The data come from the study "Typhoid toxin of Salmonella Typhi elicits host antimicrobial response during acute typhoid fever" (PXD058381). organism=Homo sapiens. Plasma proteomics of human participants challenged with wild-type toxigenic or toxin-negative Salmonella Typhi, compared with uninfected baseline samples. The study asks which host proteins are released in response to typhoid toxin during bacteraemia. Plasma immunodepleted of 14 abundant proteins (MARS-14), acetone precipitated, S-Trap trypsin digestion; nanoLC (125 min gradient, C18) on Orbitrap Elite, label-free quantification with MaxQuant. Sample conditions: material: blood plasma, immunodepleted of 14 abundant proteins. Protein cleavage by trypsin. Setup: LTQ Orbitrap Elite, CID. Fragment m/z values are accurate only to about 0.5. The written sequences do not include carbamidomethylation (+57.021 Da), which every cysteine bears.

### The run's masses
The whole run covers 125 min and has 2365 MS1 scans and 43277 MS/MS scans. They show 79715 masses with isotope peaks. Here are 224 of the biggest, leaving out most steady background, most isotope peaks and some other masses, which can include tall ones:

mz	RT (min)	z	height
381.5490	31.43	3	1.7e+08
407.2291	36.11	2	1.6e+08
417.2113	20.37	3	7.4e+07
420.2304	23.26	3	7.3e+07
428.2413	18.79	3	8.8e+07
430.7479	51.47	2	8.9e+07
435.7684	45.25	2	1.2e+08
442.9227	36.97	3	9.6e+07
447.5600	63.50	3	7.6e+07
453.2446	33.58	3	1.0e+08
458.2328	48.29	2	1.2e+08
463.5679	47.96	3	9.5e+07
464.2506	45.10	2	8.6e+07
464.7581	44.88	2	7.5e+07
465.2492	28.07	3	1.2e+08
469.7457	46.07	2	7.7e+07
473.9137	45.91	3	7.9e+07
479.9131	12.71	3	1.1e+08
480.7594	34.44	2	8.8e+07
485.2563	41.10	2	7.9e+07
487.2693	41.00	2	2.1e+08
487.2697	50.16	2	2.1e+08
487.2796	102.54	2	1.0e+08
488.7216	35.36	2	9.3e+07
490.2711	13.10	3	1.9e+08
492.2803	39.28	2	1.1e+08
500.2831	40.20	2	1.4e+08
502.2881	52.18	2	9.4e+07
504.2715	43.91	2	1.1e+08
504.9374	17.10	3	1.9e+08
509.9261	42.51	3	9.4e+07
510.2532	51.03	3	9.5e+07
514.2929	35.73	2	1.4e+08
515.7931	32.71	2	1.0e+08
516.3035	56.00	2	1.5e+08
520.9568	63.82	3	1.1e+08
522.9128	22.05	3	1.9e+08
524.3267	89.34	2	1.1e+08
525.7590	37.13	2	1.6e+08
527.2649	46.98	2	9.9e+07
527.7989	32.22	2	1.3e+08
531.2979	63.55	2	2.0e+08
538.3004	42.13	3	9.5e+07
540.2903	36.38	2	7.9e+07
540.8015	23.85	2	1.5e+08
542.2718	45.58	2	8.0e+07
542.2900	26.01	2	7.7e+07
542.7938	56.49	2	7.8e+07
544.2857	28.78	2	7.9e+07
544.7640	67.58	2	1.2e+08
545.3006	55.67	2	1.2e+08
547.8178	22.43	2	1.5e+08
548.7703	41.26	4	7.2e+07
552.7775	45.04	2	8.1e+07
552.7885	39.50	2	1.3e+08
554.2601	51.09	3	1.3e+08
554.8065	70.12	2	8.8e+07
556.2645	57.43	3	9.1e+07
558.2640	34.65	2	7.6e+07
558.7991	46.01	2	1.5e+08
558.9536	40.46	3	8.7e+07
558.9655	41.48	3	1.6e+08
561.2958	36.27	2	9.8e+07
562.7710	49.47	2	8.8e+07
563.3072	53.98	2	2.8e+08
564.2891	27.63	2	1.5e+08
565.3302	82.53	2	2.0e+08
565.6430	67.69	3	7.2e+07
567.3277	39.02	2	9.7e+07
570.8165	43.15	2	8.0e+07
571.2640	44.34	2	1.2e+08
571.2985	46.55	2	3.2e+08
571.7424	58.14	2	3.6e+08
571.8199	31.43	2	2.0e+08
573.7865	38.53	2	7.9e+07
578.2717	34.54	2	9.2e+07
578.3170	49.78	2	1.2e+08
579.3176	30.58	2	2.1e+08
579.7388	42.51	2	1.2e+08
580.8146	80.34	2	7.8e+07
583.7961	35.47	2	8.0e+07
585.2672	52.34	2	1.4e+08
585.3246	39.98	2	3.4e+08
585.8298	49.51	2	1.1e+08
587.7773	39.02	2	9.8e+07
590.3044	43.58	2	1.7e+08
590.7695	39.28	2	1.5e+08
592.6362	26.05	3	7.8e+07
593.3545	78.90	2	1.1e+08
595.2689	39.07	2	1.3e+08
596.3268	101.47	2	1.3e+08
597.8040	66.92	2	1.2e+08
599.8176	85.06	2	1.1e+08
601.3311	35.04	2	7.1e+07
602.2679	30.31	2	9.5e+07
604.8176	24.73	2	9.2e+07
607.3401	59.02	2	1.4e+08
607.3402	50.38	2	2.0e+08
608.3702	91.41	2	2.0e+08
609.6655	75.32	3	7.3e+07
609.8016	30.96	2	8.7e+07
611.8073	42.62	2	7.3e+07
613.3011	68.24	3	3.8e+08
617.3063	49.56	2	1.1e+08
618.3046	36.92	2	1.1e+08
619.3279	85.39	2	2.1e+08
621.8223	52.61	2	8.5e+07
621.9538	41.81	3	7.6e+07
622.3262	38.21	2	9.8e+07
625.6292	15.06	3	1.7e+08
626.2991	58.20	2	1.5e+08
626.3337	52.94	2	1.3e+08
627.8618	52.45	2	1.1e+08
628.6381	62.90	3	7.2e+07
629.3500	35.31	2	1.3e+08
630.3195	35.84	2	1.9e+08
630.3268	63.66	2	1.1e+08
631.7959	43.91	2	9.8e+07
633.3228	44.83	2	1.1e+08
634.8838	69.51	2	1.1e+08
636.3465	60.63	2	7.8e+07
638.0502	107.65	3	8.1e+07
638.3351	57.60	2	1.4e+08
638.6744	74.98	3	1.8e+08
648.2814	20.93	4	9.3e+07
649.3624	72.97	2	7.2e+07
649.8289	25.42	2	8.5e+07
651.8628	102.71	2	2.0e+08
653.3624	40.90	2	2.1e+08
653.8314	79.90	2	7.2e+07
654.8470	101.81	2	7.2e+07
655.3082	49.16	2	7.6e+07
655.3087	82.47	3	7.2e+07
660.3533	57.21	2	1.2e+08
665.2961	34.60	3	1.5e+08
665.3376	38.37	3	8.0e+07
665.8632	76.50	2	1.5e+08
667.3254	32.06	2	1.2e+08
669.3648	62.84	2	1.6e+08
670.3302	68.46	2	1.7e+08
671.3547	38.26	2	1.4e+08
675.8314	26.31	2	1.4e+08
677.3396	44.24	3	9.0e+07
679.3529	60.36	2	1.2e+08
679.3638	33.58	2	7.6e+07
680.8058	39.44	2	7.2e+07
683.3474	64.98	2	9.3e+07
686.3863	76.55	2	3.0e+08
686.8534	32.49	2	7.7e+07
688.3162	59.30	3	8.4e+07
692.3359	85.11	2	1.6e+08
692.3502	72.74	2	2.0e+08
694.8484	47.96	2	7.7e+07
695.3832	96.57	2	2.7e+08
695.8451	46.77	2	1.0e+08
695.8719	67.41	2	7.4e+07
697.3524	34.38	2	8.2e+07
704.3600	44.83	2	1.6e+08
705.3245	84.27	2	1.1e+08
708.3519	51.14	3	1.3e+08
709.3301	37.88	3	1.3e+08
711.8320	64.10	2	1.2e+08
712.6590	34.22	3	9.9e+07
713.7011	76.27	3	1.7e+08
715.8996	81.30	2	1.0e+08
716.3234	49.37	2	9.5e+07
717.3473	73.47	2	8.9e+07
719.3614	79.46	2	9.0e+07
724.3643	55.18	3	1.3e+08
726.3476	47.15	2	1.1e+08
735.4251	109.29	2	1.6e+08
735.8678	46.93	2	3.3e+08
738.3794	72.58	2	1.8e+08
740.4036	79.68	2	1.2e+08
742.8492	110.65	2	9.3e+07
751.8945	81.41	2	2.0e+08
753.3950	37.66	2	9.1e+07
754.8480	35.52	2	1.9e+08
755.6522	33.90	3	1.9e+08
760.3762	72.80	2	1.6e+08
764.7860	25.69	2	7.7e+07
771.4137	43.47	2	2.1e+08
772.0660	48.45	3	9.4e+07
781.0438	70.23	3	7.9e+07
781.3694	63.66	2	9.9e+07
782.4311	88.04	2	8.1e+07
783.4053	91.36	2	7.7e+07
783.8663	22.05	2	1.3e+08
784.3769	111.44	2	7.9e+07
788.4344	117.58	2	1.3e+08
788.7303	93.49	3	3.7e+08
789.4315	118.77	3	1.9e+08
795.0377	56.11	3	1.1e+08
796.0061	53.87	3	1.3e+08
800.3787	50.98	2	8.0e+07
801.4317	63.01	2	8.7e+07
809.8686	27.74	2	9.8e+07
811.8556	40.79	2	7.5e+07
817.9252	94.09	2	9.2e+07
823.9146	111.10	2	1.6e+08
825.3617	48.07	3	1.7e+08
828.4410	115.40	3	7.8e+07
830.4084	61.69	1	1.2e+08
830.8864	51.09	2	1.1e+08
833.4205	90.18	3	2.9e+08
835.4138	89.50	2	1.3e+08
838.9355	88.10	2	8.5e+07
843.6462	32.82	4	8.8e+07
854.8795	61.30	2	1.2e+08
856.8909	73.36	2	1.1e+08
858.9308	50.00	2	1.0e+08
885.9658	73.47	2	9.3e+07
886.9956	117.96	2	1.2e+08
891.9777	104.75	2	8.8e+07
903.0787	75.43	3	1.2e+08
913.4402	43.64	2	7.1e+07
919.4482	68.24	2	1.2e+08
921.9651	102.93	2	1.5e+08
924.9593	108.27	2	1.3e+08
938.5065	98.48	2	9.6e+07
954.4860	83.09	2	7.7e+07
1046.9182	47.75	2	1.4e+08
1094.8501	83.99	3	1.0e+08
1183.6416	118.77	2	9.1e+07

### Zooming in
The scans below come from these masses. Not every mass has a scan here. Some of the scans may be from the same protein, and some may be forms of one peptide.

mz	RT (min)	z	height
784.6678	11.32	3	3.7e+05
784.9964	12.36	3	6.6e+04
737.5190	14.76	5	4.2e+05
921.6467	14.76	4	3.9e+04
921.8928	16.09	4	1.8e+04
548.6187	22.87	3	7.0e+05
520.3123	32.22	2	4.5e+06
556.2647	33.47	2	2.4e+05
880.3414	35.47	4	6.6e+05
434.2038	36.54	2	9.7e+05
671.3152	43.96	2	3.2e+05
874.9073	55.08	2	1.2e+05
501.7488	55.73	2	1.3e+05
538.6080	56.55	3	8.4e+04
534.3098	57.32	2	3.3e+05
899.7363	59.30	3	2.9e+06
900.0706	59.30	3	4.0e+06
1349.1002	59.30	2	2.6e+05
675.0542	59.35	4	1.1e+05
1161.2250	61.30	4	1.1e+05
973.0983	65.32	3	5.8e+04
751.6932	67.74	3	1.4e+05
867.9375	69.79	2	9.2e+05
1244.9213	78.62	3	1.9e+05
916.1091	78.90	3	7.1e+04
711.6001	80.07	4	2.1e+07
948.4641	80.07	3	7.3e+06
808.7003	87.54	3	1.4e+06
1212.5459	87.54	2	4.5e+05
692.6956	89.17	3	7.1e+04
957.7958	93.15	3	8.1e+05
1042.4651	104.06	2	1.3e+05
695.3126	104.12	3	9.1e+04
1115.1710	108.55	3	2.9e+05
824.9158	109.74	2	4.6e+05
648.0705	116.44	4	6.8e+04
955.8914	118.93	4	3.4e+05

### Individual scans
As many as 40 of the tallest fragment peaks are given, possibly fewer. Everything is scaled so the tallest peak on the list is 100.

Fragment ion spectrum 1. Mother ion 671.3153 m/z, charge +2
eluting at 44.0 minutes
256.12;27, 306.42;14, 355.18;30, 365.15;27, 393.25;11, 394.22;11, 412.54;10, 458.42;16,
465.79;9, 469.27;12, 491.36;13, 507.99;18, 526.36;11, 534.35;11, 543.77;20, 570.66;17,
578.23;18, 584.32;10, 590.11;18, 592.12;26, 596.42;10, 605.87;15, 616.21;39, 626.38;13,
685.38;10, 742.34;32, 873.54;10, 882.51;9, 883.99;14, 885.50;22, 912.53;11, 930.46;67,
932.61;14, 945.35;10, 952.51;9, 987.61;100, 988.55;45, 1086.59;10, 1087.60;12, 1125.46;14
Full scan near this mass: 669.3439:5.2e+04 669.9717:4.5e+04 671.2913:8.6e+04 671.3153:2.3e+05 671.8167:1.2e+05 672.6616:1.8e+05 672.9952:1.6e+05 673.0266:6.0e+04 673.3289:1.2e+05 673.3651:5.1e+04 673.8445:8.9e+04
Peptide candidates: {"[+27.9949]-INVGGGLSGDHCK": 0.85}
Source protein: Complement component C8 alpha chain (C8A, P07357)
Explained peaks: b2 at 256.12, b3 at 355.18, y9²⁺ at 465.79, b5 at 469.27, b6 at 526.36, y11²⁺ at 543.77, y5 at 616.21, y8 at 873.54, y9 at 930.46, y10 at 987.61, y10 iso1 at 988.55, y11 at 1086.59

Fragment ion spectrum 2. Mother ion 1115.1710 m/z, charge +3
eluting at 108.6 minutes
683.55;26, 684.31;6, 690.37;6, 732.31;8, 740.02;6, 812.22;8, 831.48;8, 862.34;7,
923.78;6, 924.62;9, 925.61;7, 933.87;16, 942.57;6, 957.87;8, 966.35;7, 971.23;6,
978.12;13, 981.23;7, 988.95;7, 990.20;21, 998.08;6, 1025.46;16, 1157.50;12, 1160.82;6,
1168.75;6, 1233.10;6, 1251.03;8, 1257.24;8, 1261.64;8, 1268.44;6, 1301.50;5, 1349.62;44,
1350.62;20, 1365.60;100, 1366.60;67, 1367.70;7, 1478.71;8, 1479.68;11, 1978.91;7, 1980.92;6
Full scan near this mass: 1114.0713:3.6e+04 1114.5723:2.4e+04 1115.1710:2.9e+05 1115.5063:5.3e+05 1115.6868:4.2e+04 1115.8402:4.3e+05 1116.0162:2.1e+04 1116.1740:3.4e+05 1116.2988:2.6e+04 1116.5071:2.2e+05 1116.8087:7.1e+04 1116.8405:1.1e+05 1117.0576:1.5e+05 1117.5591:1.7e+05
Peptide candidates: {"KDDIMLDEGMLQSLM[+15.9949]ELPDQYNYGM[+15.9949]YAK": 0.75, "KDDIMLDEGM[+15.9949]LQSLMELPDQYNYGM[+15.9949]YAK": 0.10}
Positional isomers that this scan does not fully resolve.
Source protein: Complement component C8 alpha chain (C8A, P07357)
Explained peaks, taking the likeliest candidate: y11²⁺ at 683.55, y12²⁺ at 740.02, b7 at 831.48, y7 at 862.34, b16-H2O²⁺ at 924.62, b16²⁺ at 933.87, b8-H2O at 942.57, y16²⁺ at 978.12, b17²⁺ at 990.20, y8 at 1025.46, y21²⁺ at 1257.24, b11 at 1261.64, y10 at 1268.44, y11 at 1365.60, y11 iso1 at 1366.60, y12 at 1478.71, b17 at 1978.91

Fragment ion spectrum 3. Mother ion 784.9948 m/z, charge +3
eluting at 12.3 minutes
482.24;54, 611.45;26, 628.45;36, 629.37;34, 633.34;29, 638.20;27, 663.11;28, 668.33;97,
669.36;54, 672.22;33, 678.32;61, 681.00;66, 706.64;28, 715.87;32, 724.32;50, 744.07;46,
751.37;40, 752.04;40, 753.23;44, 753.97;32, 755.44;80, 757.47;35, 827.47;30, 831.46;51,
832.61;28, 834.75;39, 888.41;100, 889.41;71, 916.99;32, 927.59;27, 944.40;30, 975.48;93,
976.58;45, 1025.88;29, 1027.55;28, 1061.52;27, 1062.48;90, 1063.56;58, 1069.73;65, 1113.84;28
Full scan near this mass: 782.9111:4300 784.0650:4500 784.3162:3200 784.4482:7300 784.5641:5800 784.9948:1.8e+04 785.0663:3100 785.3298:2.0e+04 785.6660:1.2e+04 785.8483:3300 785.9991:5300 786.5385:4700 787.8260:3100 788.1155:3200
Peptide candidates: {"QSSYGQHGSGSSQSSGYGQ[+0.9840]YGSR": 0.90}
Source protein: Filaggrin-2 (FLG2, Q5D862), a common contaminant
Explained peaks: y4 at 482.24, y5 at 611.45, b6-H2O at 633.34, y6 at 668.33, y6 iso1 at 669.36, b8-H2O at 827.47, y7 at 831.46, y7 iso1 at 832.61, y8 at 888.41, y8 iso1 at 889.41, b19-H2O²⁺ at 927.59, y19²⁺ at 944.40, y9 at 975.48, y9 iso1 at 976.58, y20²⁺ at 1025.88, y10 at 1062.48, y10 iso1 at 1063.56, y21²⁺ at 1069.73

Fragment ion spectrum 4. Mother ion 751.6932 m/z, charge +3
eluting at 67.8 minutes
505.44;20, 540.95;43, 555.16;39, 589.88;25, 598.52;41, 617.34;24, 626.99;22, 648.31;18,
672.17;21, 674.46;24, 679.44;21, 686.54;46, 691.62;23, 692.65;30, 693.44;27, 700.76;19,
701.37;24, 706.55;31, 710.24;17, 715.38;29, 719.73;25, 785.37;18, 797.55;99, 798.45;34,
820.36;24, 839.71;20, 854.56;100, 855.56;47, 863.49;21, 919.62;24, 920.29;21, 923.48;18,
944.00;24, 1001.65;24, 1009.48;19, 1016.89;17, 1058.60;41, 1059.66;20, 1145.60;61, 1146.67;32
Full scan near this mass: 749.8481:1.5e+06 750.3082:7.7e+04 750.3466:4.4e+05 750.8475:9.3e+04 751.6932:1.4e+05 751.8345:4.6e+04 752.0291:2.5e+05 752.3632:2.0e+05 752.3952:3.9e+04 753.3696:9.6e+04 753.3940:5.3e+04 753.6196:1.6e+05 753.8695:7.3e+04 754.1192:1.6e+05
Peptide candidates: {"[+27.9949]-KPDVSHGEMVSGFGPIYNYK": 0.25, "K[+27.9949]PDVSHGEMVSGFGPIYNYK": 0.05}
Positional isomers that this scan does not fully resolve.
Source protein: C4b-binding protein alpha chain (C4BPA, P04003), if the peptide is right
Explained peaks, taking the likeliest candidate: b9²⁺ at 505.44, b10²⁺ at 555.16, b11²⁺ at 598.52, b12²⁺ at 626.99, b6-H2O at 674.46, y12-H2O²⁺ at 679.44, b13-H2O²⁺ at 691.62, b13²⁺ at 700.76, y6 at 797.55, y6 iso1 at 798.45, y7 at 854.56, y7 iso1 at 855.56, y8 at 1001.65, b9 at 1009.48, y9 at 1058.60, y9 iso1 at 1059.66, y10 at 1145.60, y10 iso1 at 1146.67

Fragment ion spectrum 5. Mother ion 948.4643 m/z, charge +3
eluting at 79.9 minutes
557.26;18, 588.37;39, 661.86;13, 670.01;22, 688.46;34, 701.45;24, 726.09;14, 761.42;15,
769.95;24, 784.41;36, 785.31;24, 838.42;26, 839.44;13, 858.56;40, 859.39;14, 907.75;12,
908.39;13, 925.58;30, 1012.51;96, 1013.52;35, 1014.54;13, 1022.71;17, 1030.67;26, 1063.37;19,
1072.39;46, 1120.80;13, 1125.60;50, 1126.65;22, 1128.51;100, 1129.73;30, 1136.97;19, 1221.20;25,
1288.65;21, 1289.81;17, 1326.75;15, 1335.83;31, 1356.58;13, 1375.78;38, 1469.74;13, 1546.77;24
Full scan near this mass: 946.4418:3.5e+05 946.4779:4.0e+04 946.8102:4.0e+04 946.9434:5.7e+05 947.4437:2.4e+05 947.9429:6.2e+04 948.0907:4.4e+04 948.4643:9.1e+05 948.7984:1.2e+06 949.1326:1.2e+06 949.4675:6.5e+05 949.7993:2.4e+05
Peptide candidates: {"NWRDPDQTDGLGLSYLSSHIANVER": 0.99}
Source protein: Gelsolin (GSN, P06396)
Explained peaks: y5 at 588.37, y12²⁺ at 688.46, y6 at 701.45, b13-H2O²⁺ or y20³⁺ at 726.09, b6 at 784.41, b6 iso1 at 785.31, y7 at 838.42, y7 iso1 at 839.44, y16²⁺ at 858.56, y8 at 925.58, y9 at 1012.51, y19²⁺ at 1030.67, b19²⁺ at 1072.39, y10 at 1125.60, y10 iso1 at 1126.65, b9 at 1128.51, y21²⁺ at 1136.97, b22²⁺ at 1221.20, y11 at 1288.65, y11 iso1 at 1289.81, y12 at 1375.78

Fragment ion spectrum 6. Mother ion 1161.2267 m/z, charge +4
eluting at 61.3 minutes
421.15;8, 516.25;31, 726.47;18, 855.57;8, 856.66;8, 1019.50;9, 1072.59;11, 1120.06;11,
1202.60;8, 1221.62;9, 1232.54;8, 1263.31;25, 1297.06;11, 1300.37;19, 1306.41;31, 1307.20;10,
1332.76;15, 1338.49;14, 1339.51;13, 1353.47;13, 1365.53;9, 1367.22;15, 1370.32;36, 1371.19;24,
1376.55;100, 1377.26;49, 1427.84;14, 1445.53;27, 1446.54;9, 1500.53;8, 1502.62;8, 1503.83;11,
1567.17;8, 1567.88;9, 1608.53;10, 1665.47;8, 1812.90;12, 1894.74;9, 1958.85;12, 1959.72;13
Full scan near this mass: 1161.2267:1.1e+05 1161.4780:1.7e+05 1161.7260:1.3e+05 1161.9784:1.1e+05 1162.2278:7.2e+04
Peptide candidates: {"HLVCNGDQDCLDGSDEDDCEDVRAIDEDCSQYEPIPGSQK as its M+1 isotope": 0.55, "HLVCN[+0.9840]GDQDCLDGSDEDDCEDVRAIDEDCSQYEPIPGSQK": 0.20}
Source protein: Complement component C8 alpha chain (C8A, P07357), if the peptide is right
Explained peaks, taking the likeliest candidate: y5 at 516.25, y7 at 726.47, y8 at 855.57, y28³⁺ at 1072.59, b31-H2O³⁺ at 1202.60, b34³⁺ at 1338.49, b23²⁺ at 1353.47, b25²⁺ at 1445.53, b26²⁺ at 1502.62, b27²⁺ at 1567.17, y29²⁺ at 1665.47

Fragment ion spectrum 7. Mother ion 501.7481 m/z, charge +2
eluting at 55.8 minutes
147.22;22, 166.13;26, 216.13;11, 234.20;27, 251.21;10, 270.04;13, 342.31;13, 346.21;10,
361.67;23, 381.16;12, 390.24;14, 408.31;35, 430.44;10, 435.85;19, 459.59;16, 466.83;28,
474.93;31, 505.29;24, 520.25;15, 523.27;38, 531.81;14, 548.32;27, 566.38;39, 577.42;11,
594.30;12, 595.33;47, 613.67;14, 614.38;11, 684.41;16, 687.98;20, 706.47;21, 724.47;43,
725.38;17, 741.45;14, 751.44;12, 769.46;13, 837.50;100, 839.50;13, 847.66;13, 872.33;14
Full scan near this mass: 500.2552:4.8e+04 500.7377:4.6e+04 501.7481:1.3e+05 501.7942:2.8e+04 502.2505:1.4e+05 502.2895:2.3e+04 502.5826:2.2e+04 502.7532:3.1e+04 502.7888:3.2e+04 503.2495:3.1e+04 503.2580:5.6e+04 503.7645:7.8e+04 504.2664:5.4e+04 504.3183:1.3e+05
Peptide candidates: {"[+27.9949]-HLEDVFSK": 0.90}
Source protein: Beta-Ala-His dipeptidase (CNDP1, Q96KN2)
Explained peaks: y1 at 147.22, b1 at 166.13, y2 at 234.20, a2 at 251.21, y3 at 381.16, b3-H2O at 390.24, b3 at 408.31, b4-H2O at 505.29, b4 at 523.27, y5 at 595.33, y6 at 724.47, y6 iso1 at 725.38, a6 at 741.45, b6-H2O at 751.44, b6 at 769.46, y7 at 837.50

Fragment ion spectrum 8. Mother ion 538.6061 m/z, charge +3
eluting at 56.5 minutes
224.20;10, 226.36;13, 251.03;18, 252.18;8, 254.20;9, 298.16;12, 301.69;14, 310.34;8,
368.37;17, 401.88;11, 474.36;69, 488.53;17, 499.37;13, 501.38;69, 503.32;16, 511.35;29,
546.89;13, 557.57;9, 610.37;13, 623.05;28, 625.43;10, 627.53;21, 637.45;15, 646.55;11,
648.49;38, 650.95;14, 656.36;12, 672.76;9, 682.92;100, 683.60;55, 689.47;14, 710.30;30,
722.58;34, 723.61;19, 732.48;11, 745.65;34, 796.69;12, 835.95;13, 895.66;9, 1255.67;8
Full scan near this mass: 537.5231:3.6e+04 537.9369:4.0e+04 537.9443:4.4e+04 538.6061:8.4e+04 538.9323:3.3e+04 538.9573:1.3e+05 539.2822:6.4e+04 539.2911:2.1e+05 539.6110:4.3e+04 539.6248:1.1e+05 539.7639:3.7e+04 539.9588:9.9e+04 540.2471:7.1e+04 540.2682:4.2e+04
Peptide candidates: unidentified

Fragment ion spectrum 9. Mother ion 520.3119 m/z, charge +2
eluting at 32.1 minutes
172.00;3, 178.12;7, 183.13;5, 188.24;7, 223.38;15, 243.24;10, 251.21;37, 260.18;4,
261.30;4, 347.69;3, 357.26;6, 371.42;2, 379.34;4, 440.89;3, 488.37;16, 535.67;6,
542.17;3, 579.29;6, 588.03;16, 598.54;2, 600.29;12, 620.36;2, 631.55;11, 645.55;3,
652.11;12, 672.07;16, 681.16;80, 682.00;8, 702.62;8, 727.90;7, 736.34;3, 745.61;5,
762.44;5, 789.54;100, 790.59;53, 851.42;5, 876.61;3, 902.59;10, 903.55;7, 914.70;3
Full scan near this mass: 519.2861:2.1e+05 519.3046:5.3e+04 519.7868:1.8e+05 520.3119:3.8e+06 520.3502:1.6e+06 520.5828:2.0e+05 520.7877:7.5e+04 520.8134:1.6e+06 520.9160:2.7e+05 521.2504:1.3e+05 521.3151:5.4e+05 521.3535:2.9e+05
Peptide candidates: {"HITSLEVIK": 0.95}
Source protein: Platelet factor 4 (PF4, P02776) (or a close relative)
Explained peaks: a2 at 223.38, y2-NH3 at 243.24, b2 at 251.21, y2 at 260.18, y4 at 488.37, b7-H2O at 762.44, y7 at 789.54, y7 iso1 at 790.59, y8 at 902.59, y8 iso1 at 903.55

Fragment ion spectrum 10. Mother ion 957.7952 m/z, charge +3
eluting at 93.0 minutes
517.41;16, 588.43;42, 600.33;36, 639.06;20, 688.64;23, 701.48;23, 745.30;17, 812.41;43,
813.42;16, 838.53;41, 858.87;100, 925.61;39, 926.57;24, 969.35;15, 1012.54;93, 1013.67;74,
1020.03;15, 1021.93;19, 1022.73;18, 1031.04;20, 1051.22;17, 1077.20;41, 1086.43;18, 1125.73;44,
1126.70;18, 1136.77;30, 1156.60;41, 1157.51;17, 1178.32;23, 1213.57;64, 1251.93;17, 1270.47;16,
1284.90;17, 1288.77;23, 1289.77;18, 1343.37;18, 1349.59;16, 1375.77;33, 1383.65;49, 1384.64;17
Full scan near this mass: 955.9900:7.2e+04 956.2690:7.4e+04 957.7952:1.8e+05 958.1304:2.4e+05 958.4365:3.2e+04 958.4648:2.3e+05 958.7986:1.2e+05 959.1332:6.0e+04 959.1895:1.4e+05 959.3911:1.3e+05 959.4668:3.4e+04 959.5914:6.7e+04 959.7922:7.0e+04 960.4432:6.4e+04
Relative to scan 5, this peptide measures about 27.99 Da heavier. Shared peaks include that scan's y8, y9, y10, y11, y12, y12²⁺, y16²⁺ and y21²⁺. Shifted by that mass, divided by the ion's charge: that scan's b6 to 812.41, b9 to 1156.60, b19²⁺ to 1086.43.
Peptide candidates: {"[+27.9949]-NWRDPDQTDGLGLSYLSSHIANVER": 0.85}
Source protein: Gelsolin (GSN, P06396)
Explained peaks: y4 at 517.41, y5 at 588.43, b4 at 600.33, y12²⁺ at 688.64, y6 at 701.48, y13²⁺ at 745.30, b6 at 812.41, b6 iso1 at 813.42, y7 at 838.53, y16²⁺ at 858.87, y8 at 925.61, y8 iso1 at 926.57, y9 at 1012.54, y9 iso1 at 1013.67, b19-H2O²⁺ at 1077.20, b19²⁺ at 1086.43, y10 at 1125.73, y10 iso1 at 1126.70, y21²⁺ at 1136.77, b9 at 1156.60, b9 iso1 at 1157.51, b21²⁺ at 1178.32, b10 at 1213.57, b23²⁺ at 1284.90, y11 at 1288.77, y11 iso1 at 1289.77, b24²⁺ at 1349.59, y12 at 1375.77, b12 at 1383.65, b12 iso1 at 1384.64

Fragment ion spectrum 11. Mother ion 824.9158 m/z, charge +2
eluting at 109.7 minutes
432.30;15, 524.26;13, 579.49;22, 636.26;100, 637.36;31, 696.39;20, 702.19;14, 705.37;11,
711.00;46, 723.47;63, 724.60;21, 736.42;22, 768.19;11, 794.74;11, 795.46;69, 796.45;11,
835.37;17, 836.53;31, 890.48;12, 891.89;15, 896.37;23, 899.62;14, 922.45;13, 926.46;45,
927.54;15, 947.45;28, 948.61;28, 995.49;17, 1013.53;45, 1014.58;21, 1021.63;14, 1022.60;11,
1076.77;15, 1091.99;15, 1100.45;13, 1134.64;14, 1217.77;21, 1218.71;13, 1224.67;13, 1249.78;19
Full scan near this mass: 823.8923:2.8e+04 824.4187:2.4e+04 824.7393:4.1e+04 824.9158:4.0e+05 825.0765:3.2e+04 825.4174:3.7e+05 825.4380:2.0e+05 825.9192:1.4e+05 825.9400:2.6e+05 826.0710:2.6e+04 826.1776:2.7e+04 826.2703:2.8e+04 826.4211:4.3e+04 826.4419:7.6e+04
Peptide candidates: {"[+27.9949]-SLPVSDSVLSGFEQR": 0.85}
Source protein: Complement component C8 gamma chain (C8G, P07360)
Explained peaks: y3 at 432.30, y4 at 579.49, y5 at 636.26, y5 iso1 at 637.36, b7-H2O at 696.39, y6-H2O at 705.37, y13²⁺ at 711.00, y6 at 723.47, y6 iso1 at 724.60, b8-H2O at 795.46, b8-H2O iso1 at 796.45, y7 at 836.53, b9 at 926.46, b9 iso1 at 927.54, b10-H2O at 995.49, b10 at 1013.53, b10 iso1 at 1014.58, b12 at 1217.77, b12 iso1 at 1218.71, y11 at 1224.67

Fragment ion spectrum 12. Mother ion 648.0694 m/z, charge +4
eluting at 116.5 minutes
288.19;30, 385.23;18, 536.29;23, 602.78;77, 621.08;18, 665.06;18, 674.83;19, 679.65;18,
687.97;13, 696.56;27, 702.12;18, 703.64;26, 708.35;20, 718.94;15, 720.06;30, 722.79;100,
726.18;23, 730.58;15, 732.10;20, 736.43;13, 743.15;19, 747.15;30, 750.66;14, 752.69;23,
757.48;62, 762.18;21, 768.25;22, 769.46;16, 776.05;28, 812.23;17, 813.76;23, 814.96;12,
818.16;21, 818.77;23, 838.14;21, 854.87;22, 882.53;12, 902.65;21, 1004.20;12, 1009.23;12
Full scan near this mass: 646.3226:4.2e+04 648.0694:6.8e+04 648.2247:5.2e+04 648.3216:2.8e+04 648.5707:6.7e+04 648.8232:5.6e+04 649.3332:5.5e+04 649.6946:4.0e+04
Peptide candidates: {"HGEIVHIECELNFEIHGSAEIR": 0.90}
Source protein: Coagulation factor XIII B chain (F13B, P05160)
Explained peaks: y2 at 288.19, b5 at 536.29, b10²⁺ at 602.78, y13²⁺ at 757.48, b20³⁺ or b7-H2O at 768.25, y14²⁺ at 838.14, b14²⁺ at 854.87, y8 at 882.53

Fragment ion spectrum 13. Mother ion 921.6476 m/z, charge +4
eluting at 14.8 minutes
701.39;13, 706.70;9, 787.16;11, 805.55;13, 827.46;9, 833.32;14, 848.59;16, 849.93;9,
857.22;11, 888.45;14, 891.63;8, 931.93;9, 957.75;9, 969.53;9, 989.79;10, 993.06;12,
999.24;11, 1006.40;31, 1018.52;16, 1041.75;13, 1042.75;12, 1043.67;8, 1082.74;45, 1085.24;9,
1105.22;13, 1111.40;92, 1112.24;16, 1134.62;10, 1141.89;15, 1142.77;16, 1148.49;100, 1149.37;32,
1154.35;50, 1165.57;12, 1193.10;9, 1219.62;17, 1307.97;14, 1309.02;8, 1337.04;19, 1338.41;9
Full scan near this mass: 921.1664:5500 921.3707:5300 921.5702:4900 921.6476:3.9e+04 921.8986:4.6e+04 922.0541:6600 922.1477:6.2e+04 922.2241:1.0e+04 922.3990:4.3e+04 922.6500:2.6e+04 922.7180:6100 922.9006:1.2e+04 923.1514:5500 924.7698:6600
Peptide candidates: {"SHQSSYGQHGSGSSQSSGYGQHGSSSGQTFGFGQHR": 0.90}
Source protein: Filaggrin-2 (FLG2, Q5D862), a common contaminant
Explained peaks: y6 at 701.39, y7 at 848.59, y27³⁺ at 891.63, y18²⁺ at 969.53, y20²⁺ at 1041.75, y21²⁺ at 1085.24, y33³⁺ at 1111.40, y10 at 1134.62, y26²⁺ at 1307.97, y27²⁺ at 1337.04

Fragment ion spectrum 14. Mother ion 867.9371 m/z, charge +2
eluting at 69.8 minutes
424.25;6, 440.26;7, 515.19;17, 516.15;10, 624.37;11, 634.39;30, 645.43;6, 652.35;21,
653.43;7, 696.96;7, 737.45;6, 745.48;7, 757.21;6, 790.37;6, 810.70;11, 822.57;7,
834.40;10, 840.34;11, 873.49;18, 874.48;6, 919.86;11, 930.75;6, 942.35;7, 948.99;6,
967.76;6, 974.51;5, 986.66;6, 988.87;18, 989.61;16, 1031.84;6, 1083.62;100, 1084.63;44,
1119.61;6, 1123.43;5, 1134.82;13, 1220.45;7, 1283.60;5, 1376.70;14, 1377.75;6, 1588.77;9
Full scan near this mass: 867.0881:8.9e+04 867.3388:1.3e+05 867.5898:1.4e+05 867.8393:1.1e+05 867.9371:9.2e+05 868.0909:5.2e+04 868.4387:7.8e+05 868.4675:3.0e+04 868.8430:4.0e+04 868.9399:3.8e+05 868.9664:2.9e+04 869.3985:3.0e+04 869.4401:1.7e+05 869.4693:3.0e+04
Peptide candidates: {"[+27.9949]-GVGWSHPLPQCEIVK": 0.65, "GVGWS[+27.9949]HPLPQCEIVK": 0.25}
Positional isomers that this scan does not fully resolve.
Source protein: C4b-binding protein alpha chain (C4BPA, P04003)
Explained peaks, taking the likeliest candidate: b5 at 515.19, a6 at 624.37, b6-H2O at 634.39, y11-H2O²⁺ at 645.43, b6 at 652.35, b6 iso1 at 653.43, b13²⁺ at 745.48, a8 at 834.40, y7 at 873.49, y7 iso1 at 874.48, y8 at 986.66, y9 at 1083.62, y9 iso1 at 1084.63, b12 at 1376.70, b12 iso1 at 1377.75, b14 at 1588.77

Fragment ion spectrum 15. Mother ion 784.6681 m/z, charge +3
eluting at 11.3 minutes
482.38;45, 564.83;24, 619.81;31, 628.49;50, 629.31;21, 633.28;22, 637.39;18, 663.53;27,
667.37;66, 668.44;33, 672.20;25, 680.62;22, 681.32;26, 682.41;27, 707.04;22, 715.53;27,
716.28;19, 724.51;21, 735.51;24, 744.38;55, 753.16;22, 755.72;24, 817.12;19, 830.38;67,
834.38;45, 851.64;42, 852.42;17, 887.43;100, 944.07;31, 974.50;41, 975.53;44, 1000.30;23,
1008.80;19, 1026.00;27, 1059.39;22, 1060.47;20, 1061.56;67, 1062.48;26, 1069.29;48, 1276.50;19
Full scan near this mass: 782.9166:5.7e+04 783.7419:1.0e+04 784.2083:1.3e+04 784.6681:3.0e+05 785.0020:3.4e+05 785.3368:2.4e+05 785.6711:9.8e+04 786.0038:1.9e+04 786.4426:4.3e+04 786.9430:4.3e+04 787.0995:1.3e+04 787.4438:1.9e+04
Compared with scan 3, the neutral mass is about 0.98 Da lighter. Shared peaks include that scan's y4, y19²⁺ and y21²⁺.
Peptide candidates: {"QSSYGQHGSGSSQSSGYGQYGSR": 0.99}
Source protein: Filaggrin-2 (FLG2, Q5D862), a common contaminant
Explained peaks: y4 at 482.38, b6-H2O at 633.28, b13-H2O²⁺ at 637.39, y6 at 667.37, y6 iso1 at 668.44, y13²⁺ at 682.41, b15-H2O²⁺ at 724.51, y7 at 830.38, b17-H2O²⁺ at 834.38, y17²⁺ at 851.64, y8 at 887.43, y19²⁺ at 944.07, y9 at 974.50, y10 at 1061.56, y10 iso1 at 1062.48, y21²⁺ at 1069.29, y12 at 1276.50

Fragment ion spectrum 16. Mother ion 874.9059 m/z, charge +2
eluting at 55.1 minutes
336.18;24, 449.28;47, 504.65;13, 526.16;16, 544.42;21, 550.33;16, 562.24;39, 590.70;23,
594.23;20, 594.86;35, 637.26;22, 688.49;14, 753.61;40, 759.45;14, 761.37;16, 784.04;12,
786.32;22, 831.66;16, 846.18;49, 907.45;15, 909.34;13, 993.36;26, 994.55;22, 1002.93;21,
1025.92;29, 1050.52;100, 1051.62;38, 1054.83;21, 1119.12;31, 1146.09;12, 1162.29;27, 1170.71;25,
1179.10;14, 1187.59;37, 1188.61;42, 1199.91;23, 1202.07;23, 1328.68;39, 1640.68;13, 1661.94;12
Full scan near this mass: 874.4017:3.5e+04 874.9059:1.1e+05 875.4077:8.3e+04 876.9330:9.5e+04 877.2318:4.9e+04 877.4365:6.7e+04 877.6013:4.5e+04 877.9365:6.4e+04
Peptide candidates: no confident match

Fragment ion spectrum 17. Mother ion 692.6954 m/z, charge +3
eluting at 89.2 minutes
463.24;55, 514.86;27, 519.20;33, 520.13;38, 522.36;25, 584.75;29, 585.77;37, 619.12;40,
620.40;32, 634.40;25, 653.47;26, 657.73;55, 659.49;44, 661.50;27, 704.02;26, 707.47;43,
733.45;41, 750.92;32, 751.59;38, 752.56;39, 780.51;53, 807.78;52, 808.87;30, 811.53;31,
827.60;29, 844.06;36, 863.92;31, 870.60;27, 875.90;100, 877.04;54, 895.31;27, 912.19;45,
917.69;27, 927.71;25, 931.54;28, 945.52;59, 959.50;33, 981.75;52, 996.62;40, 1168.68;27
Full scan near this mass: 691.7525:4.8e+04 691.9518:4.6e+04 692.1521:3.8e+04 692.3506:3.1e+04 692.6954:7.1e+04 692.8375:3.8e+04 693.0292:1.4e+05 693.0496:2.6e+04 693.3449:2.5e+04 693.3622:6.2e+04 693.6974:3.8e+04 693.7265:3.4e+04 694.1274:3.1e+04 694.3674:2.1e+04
Peptide candidates: {"[+27.9949]-EPAHLMSLFGGKPM[+15.9949]IIYK": 0.35}
Source protein: Gelsolin (GSN, P06396), if the peptide is right
Explained peaks: b4 at 463.24, b11²⁺ or y15³⁺ at 584.75, y10²⁺ at 585.77, b6 at 707.47, y13²⁺ at 750.92, y6 at 780.51, y14²⁺ at 807.78, b15²⁺ at 827.60, y15²⁺ at 875.90, b11 at 1168.68

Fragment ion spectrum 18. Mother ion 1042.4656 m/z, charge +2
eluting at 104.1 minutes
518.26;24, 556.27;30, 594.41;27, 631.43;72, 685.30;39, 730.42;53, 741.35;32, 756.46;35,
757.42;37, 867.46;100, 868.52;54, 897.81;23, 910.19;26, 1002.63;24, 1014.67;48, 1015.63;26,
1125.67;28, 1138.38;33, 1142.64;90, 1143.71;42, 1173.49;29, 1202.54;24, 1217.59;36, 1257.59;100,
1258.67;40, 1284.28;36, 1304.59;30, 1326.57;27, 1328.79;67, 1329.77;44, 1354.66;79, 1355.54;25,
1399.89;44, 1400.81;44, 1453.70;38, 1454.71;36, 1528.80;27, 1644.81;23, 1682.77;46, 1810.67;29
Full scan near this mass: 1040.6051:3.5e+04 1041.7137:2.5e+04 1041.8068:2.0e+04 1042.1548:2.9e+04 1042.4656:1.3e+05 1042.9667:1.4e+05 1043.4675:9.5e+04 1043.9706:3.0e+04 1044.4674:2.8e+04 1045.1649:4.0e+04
Peptide candidates: {"[+27.9949]-YGFCEAADQFHVLDEVR": 0.85}
Source protein: Complement component C8 gamma chain (C8G, P07360)
Explained peaks: y4 at 518.26, b4 at 556.27, y5 at 631.43, b5 at 685.30, y6 at 730.42, b6 at 756.46, y7 at 867.46, y7 iso1 at 868.52, y8 at 1014.67, y8 iso1 at 1015.63, y9-NH3 at 1125.67, y9 at 1142.64, y9 iso1 at 1143.71, b10 at 1217.59, y10 at 1257.59, y10 iso1 at 1258.67, a11 at 1326.57, y11 at 1328.79, y11 iso1 at 1329.77, b11 at 1354.66, b11 iso1 at 1355.54, y12 at 1399.89, y12 iso1 at 1400.81, b12 at 1453.70, b12 iso1 at 1454.71, y13 at 1528.80, b15 at 1810.67

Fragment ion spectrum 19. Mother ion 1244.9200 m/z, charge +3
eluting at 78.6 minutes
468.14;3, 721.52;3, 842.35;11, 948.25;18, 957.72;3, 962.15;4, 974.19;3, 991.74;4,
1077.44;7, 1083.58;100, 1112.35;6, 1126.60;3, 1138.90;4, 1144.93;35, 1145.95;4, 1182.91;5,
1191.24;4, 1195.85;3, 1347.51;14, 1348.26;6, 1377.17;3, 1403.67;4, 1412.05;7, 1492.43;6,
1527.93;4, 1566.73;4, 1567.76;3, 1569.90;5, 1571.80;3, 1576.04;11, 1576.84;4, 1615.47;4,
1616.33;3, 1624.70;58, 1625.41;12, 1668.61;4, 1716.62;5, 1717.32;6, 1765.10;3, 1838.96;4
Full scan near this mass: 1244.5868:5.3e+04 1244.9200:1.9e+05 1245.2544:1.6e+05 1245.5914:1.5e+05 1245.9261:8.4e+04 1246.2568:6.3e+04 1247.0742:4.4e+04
Peptide candidates: {"WNPSPPACEPNSCIN[+0.9840]LPDIPHASWETYPRPTK": 0.30, "WNPSPPACEPN[+0.9840]SCINLPDIPHASWETYPRPTK": 0.30, "WNPSPPACEPNSCINLPDIPHASWETYPRPTK as its M+1 isotope": 0.10}
Source protein: C4b-binding protein alpha chain (C4BPA, P04003), if the peptide is right
Explained peaks, taking the likeliest candidate: b4-NH3 at 468.14, y14²⁺ at 842.35, y16²⁺ at 948.25, y28³⁺ at 1083.58, y30³⁺ at 1144.93, y23²⁺ at 1347.51, y24²⁺ at 1412.05, y25²⁺ at 1492.43, y26²⁺ at 1527.93, y13 at 1569.90, y27²⁺ at 1576.04, y28²⁺ at 1624.70, y29²⁺ at 1668.61, b16 at 1838.96

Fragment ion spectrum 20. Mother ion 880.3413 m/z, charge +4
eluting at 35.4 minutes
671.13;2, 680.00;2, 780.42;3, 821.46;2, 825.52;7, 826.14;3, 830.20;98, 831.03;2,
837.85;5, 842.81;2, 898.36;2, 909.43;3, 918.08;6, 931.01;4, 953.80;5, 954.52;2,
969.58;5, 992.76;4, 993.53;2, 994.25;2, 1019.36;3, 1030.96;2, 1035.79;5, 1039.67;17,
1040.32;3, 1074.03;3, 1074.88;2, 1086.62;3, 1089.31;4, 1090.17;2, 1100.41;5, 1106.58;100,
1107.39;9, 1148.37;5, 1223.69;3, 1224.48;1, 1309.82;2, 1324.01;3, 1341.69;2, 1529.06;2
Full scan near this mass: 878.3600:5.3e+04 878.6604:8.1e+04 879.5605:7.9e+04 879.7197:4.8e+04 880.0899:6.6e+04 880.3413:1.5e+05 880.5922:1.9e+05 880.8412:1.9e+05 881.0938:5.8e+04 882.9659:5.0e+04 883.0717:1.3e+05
Peptide candidates: {"SNPDQADVDHDFVGDACDSDQDQDGDGHQDSR as its M+1 isotope": 0.85}
Source protein: Cartilage oligomeric matrix protein (COMP, P49747)
Explained peaks: y14²⁺ at 780.42, y15²⁺ at 837.85, y16²⁺ at 918.08, y19²⁺ at 1039.67, y30³⁺ at 1106.58, b24²⁺ at 1324.01

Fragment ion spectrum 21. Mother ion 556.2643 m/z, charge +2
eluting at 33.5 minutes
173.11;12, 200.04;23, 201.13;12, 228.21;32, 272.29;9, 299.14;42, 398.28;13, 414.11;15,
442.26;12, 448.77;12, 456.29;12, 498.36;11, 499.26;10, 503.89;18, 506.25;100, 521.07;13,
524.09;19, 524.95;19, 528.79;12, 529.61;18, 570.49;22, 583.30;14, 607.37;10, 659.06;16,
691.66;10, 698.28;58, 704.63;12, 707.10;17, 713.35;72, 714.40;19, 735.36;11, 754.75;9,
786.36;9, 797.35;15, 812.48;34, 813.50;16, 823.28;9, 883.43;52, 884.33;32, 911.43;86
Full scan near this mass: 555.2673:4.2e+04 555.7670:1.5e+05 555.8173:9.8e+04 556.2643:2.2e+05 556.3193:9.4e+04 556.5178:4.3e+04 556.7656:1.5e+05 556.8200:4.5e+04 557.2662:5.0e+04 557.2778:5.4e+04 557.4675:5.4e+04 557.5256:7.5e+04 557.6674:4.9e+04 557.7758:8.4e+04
Peptide candidates: {"TVNVDYMNR": 0.99}
Source protein: Coagulation factor XIII B chain (F13B, P05160)
Explained peaks: a2 at 173.11, b2 at 201.13, b4 at 414.11, y7²⁺ at 456.29, y4 at 583.30, y5 at 698.28, y6 at 797.35, b7 at 823.28, y7 at 911.43

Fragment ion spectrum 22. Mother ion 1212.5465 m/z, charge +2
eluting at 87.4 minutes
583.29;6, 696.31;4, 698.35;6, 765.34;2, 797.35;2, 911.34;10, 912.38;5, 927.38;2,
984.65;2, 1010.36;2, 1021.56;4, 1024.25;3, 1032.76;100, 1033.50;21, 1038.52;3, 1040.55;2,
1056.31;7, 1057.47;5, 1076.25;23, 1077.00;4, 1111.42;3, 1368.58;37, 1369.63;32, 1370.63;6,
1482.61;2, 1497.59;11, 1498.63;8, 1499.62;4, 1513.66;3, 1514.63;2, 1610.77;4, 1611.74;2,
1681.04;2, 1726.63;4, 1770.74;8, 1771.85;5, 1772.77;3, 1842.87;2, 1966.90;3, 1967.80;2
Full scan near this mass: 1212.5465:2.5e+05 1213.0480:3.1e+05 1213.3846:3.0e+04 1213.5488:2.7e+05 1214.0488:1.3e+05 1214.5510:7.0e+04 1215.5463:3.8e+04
Against scan 21, this peptide measures about 1312.56 Da heavier. The peaks in common include that scan's y4, y5, y6 and y7. Moved by the same mass: scan 21's b2 to 1513.66 (b13 here), b4 to 1726.63 (b15 here).
Peptide candidates: {"WSSPPVCLEPCTVNVDYMNR": 0.99}
Source protein: Coagulation factor XIII B chain (F13B, P05160)
Explained peaks: y4 at 583.29, y5 at 698.35, y6 at 797.35, y7 at 911.34, y7 iso1 at 912.38, b8 at 927.38, y8 at 1010.36, y17²⁺ at 1032.76, b9-H2O at 1038.52, y18²⁺ at 1076.25, y9 at 1111.42, y11 at 1368.58, y11 iso1 at 1369.63, y12 at 1497.59, y12 iso1 at 1498.63, b13 at 1513.66, b13 iso1 at 1514.63, b15 at 1726.63, y14 at 1770.74, y14 iso1 at 1771.85, y16 at 1966.90, y16 iso1 at 1967.80

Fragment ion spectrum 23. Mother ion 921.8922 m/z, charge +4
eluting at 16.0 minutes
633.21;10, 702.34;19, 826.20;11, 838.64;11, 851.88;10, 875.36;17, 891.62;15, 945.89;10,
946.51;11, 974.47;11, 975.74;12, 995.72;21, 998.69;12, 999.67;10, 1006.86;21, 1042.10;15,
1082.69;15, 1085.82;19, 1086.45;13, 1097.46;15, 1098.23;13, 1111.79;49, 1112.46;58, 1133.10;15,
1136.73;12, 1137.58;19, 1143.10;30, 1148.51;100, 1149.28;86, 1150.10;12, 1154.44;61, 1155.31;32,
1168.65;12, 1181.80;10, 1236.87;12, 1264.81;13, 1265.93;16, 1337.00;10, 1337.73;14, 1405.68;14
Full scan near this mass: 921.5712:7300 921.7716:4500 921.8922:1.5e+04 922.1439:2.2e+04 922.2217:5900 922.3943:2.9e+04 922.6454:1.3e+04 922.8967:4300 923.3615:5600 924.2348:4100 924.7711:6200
Against scan 13, the neutral mass is about 0.98 Da heavier. The peaks in common include that scan's y20²⁺, y27²⁺ and y33³⁺.
Peptide candidates: {"SHQSSYGQHGSGSSQSSGYGQHGSSSGQTFGFGQ[+0.9840]HR": 0.55, "SHQSSYGQHGSGSSQSSGYGQ[+0.9840]HGSSSGQTFGFGQHR": 0.10, "SHQSSYGQHGSGSSQSSGYGQHGSSSGQ[+0.9840]TFGFGQHR": 0.10}
Positional isomers that this scan does not fully resolve.
Source protein: Filaggrin-2 (FLG2, Q5D862), a common contaminant, if the peptide is right
Explained peaks, taking the likeliest candidate: y6 at 702.34, b8 at 875.36, b19-H2O²⁺ or b29³⁺ at 946.51, y19²⁺ at 998.69, y20²⁺ at 1042.10, y21²⁺ at 1085.82, y33³⁺ at 1111.79, y34³⁺ at 1154.44, y24²⁺ at 1236.87, y27²⁺ at 1337.00, y28²⁺ at 1405.68

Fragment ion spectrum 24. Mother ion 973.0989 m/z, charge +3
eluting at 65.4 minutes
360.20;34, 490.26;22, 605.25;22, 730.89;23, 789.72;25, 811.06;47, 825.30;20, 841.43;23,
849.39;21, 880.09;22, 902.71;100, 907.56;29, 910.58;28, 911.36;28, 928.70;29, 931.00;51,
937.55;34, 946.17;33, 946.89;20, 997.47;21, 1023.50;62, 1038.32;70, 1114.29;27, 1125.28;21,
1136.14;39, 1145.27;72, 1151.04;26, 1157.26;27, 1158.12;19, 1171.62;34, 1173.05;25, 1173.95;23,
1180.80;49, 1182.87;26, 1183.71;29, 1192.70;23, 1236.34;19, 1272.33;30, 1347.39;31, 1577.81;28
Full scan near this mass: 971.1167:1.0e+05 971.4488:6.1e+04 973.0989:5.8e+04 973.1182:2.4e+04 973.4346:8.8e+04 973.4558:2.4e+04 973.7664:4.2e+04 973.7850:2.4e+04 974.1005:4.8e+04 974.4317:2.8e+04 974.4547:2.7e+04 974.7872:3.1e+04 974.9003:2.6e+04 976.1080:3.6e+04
Peptide candidates: {"[+27.9949]-VPFDAATLHTSTAM[+15.9949]AAQHGMDDDGTGQK": 0.25, "[+27.9949]-VPFDAATLHTSTAMAAQHGM[+15.9949]DDDGTGQK": 0.05}
Positional isomers that this scan does not fully resolve.
Source protein: Gelsolin (GSN, P06396), if the peptide is right
Explained peaks, taking the likeliest candidate: y5 at 490.26, y6 at 605.25, y15²⁺ at 789.72, y24³⁺ at 811.06, y16²⁺ or b8-H2O at 825.30, y25³⁺ at 849.39, y27³⁺ at 931.00, y10 at 1023.50, y20²⁺ at 1038.32, y22-H2O²⁺ at 1136.14, y22²⁺ at 1145.27, b22²⁺ at 1157.26, y23-H2O²⁺ at 1171.62, y23²⁺ at 1180.80, y26²⁺ at 1347.39, y15 at 1577.81

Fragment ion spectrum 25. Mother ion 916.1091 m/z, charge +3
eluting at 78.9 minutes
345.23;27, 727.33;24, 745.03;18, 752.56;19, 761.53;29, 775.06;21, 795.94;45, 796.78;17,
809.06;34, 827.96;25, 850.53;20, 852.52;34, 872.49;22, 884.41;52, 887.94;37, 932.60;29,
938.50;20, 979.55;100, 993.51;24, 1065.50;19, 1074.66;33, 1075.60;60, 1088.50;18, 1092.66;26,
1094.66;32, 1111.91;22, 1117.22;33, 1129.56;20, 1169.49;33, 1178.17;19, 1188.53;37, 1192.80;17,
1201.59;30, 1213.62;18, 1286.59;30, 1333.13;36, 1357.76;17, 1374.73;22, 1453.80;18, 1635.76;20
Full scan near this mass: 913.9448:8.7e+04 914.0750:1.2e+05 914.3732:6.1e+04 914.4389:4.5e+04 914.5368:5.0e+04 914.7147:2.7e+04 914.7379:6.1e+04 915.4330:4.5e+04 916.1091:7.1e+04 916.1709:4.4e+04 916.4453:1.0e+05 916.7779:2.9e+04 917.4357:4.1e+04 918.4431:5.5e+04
Peptide candidates: {"ALSEIGCHM[+15.9949]NIFQHLAFSDVDVAR": 0.90}
Source protein: Plasma kallikrein (KLKB1, P03952)
Explained peaks: y3 at 345.23, y7 at 761.53, b14²⁺ at 827.96, b8-H2O at 850.53, b15²⁺ at 884.41, y9 at 979.55, b17²⁺ at 993.51, y10-H2O at 1074.66, y10-NH3 at 1075.60, y18²⁺ at 1088.50, y10 at 1092.66, b19²⁺ at 1094.66, y19²⁺ at 1117.22, b10 at 1129.56, b21-H2O²⁺ at 1192.80, b21²⁺ at 1201.59, b23²⁺ at 1286.59, y12 at 1357.76

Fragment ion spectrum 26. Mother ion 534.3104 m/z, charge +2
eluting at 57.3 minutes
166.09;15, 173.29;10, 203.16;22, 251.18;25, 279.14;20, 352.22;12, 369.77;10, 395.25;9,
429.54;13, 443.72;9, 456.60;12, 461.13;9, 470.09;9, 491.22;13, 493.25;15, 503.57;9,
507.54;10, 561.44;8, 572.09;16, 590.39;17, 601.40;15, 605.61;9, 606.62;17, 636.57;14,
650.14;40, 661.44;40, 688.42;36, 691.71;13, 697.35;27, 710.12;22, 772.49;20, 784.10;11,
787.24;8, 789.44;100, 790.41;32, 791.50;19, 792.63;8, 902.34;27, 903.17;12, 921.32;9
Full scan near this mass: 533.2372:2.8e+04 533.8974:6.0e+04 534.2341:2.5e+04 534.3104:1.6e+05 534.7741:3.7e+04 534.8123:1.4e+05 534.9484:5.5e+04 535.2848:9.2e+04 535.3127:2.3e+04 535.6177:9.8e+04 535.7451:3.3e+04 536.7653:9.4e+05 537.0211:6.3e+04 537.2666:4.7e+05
Peptide candidates: {"[+27.9949]-HITSLEVIK": 0.85}
Source protein: Platelet factor 4 (PF4, P02776) (or a close relative)
Explained peaks: b1 at 166.09, a2 at 251.18, b2 at 279.14, a3 at 352.22, y7²⁺ at 395.25, y5 at 601.40, y6 at 688.42, y7 at 789.44, y7 iso1 at 790.41

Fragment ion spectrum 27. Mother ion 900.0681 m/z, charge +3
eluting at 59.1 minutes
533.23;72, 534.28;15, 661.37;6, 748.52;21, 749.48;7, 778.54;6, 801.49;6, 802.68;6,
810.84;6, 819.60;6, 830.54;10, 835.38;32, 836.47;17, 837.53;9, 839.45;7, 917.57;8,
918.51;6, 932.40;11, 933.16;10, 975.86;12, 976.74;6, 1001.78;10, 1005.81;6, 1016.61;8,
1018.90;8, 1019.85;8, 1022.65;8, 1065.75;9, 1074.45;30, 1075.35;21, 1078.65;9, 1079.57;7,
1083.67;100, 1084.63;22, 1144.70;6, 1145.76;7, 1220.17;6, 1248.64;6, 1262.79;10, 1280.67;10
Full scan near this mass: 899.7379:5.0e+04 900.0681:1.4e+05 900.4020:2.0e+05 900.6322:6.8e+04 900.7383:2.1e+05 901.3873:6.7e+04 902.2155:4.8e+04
Peptide candidates: {"TTGGKDEEVVQ[+0.9840]CLSDGWSSQPTCR": 0.80, "TTGGKDEEVVQCLSDGWSSQPTCR as its M+1 isotope": 0.05}
Source protein: Coagulation factor XIII B chain (F13B, P05160)
Explained peaks, taking the likeliest candidate: y4 at 533.23, y4 iso1 at 534.28, y5 at 661.37, y6 at 748.52, y6 iso1 at 749.48, b8-NH3 at 801.49, b15²⁺ at 810.84, b16-H2O²⁺ at 830.54, y7 at 835.38, y7 iso1 at 836.47, b16²⁺ at 839.45, b9 at 917.57, b9 iso1 at 918.51, b18²⁺ at 975.86, y17²⁺ at 1005.81, b10 at 1016.61, y9 at 1078.65, y9 iso1 at 1079.57, b20²⁺ at 1083.67, b11 at 1145.76, y21²⁺ at 1220.17, y22²⁺ at 1248.64, b23²⁺ at 1262.79, y11 at 1280.67

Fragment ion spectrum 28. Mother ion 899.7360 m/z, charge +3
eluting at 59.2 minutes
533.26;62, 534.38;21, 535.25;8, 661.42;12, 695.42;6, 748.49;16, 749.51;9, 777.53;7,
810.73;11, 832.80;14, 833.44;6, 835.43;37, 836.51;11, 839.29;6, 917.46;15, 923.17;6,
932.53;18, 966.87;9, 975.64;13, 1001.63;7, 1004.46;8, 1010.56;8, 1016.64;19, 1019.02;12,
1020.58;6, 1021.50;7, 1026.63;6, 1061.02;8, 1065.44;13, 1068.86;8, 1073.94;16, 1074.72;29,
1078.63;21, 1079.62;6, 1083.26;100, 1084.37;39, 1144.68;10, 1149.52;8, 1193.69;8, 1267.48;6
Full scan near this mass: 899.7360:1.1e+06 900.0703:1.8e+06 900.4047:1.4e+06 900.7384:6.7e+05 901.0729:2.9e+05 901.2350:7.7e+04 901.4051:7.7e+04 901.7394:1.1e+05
Peptide candidates: {"TTGGKDEEVVQCLSDGWSSQPTCR": 0.90}
Source protein: Coagulation factor XIII B chain (F13B, P05160)
Explained peaks: y4 at 533.26, y4 iso1 at 534.38, y5 at 661.42, y6 at 748.49, y6 iso1 at 749.51, y13²⁺ at 777.53, b15²⁺ at 810.73, y22³⁺ or y14-H2O²⁺ at 832.80, y7 at 835.43, y7 iso1 at 836.51, b16²⁺ at 839.29, b9 at 917.46, b17-H2O²⁺ at 923.17, b18²⁺ at 975.64, b10 at 1016.64, b19²⁺ at 1019.02, y8 at 1021.50, y9 at 1078.63, y9 iso1 at 1079.62, b20²⁺ at 1083.26, b11 at 1144.68, y10 at 1193.69

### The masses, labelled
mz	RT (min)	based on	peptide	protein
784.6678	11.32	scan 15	QSSYGQHGSGSSQSSGYGQYGSR	FLG2, a contaminant
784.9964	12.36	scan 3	QSSYGQHGSGSSQSSGYGQ[+0.9840]YGSR	FLG2, a contaminant
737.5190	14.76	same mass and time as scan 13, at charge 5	SHQSSYGQHGSGSSQSSGYGQHGSSSGQTFGFGQHR	FLG2, a contaminant
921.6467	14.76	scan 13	SHQSSYGQHGSGSSQSSGYGQHGSSSGQTFGFGQHR	FLG2, a contaminant
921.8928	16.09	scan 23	SHQSSYGQHGSGSSQSSGYGQHGSSSGQTFGFGQ[+0.9840]HR (uncertain)	FLG2, a contaminant, if the peptide is right
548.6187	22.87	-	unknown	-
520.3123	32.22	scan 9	HITSLEVIK	PF4 (or a close relative)
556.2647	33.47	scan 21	TVNVDYMNR	F13B
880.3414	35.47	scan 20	SNPDQADVDHDFVGDACDSDQDQDGDGHQDSR as its M+1 isotope	COMP
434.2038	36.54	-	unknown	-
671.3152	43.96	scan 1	[+27.9949]-INVGGGLSGDHCK	C8A
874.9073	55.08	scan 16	unknown	-
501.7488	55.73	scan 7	[+27.9949]-HLEDVFSK	CNDP1
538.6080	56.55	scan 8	unknown	-
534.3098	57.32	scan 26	[+27.9949]-HITSLEVIK	PF4 (or a close relative)
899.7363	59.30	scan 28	TTGGKDEEVVQCLSDGWSSQPTCR	F13B
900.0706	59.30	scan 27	TTGGKDEEVVQ[+0.9840]CLSDGWSSQPTCR (modification uncertain)	F13B
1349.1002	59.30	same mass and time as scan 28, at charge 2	TTGGKDEEVVQCLSDGWSSQPTCR	F13B
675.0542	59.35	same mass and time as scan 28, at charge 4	TTGGKDEEVVQCLSDGWSSQPTCR	F13B
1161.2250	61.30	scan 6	HLVCNGDQDCLDGSDEDDCEDVRAIDEDCSQYEPIPGSQK as its M+1 isotope (uncertain)	C8A, if the peptide is right
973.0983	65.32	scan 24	[+27.9949]-VPFDAATLHTSTAM[+15.9949]AAQHGMDDDGTGQK (only a guess)	GSN, if the peptide is right
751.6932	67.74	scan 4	[+27.9949]-KPDVSHGEMVSGFGPIYNYK (only a guess)	C4BPA, if the peptide is right
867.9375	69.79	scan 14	[+27.9949]-GVGWSHPLPQCEIVK (site uncertain)	C4BPA
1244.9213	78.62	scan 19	WNPSPPACEPNSCIN[+0.9840]LPDIPHASWETYPRPTK (only a guess)	C4BPA, if the peptide is right
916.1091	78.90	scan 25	ALSEIGCHM[+15.9949]NIFQHLAFSDVDVAR	KLKB1
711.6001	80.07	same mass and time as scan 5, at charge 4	NWRDPDQTDGLGLSYLSSHIANVER	GSN
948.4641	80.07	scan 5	NWRDPDQTDGLGLSYLSSHIANVER	GSN
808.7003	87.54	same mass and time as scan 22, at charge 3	WSSPPVCLEPCTVNVDYMNR	F13B
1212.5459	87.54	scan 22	WSSPPVCLEPCTVNVDYMNR	F13B
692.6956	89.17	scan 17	[+27.9949]-EPAHLMSLFGGKPM[+15.9949]IIYK (only a guess)	GSN, if the peptide is right
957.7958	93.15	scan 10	[+27.9949]-NWRDPDQTDGLGLSYLSSHIANVER	GSN
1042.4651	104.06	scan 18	[+27.9949]-YGFCEAADQFHVLDEVR	C8G
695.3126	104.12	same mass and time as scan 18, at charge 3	[+27.9949]-YGFCEAADQFHVLDEVR	C8G
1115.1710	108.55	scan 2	KDDIMLDEGMLQSLM[+15.9949]ELPDQYNYGM[+15.9949]YAK (site uncertain)	C8A
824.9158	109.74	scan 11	[+27.9949]-SLPVSDSVLSGFEQR	C8G
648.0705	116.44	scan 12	HGEIVHIECELNFEIHGSAEIR	F13B
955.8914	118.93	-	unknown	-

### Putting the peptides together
- Scans 1 and 2: 2 peptides of Complement component C8 alpha chain (C8A, P07357). These scans cover residues 305-332 and 388-400 of its 584 residues. Scan 6 may belong here too.
- Scans 3, 13 and 15: 2 peptides of Filaggrin-2 (FLG2, Q5D862), a common contaminant. These scans cover residues 540-562 and 917-952 of its 2391 residues. Scan 23 may belong here too.
- Scans 11 and 18: 2 peptides of Complement component C8 gamma chain (C8G, P07360). These scans cover residues 154-168 and 185-201 of its 202 residues.
- Scans 12, 21, 22, 27 and 28: 4 peptides of Coagulation factor XIII B chain (F13B, P05160). These scans cover residues 124-147, 294-315 and 444-463 of its 661 residues.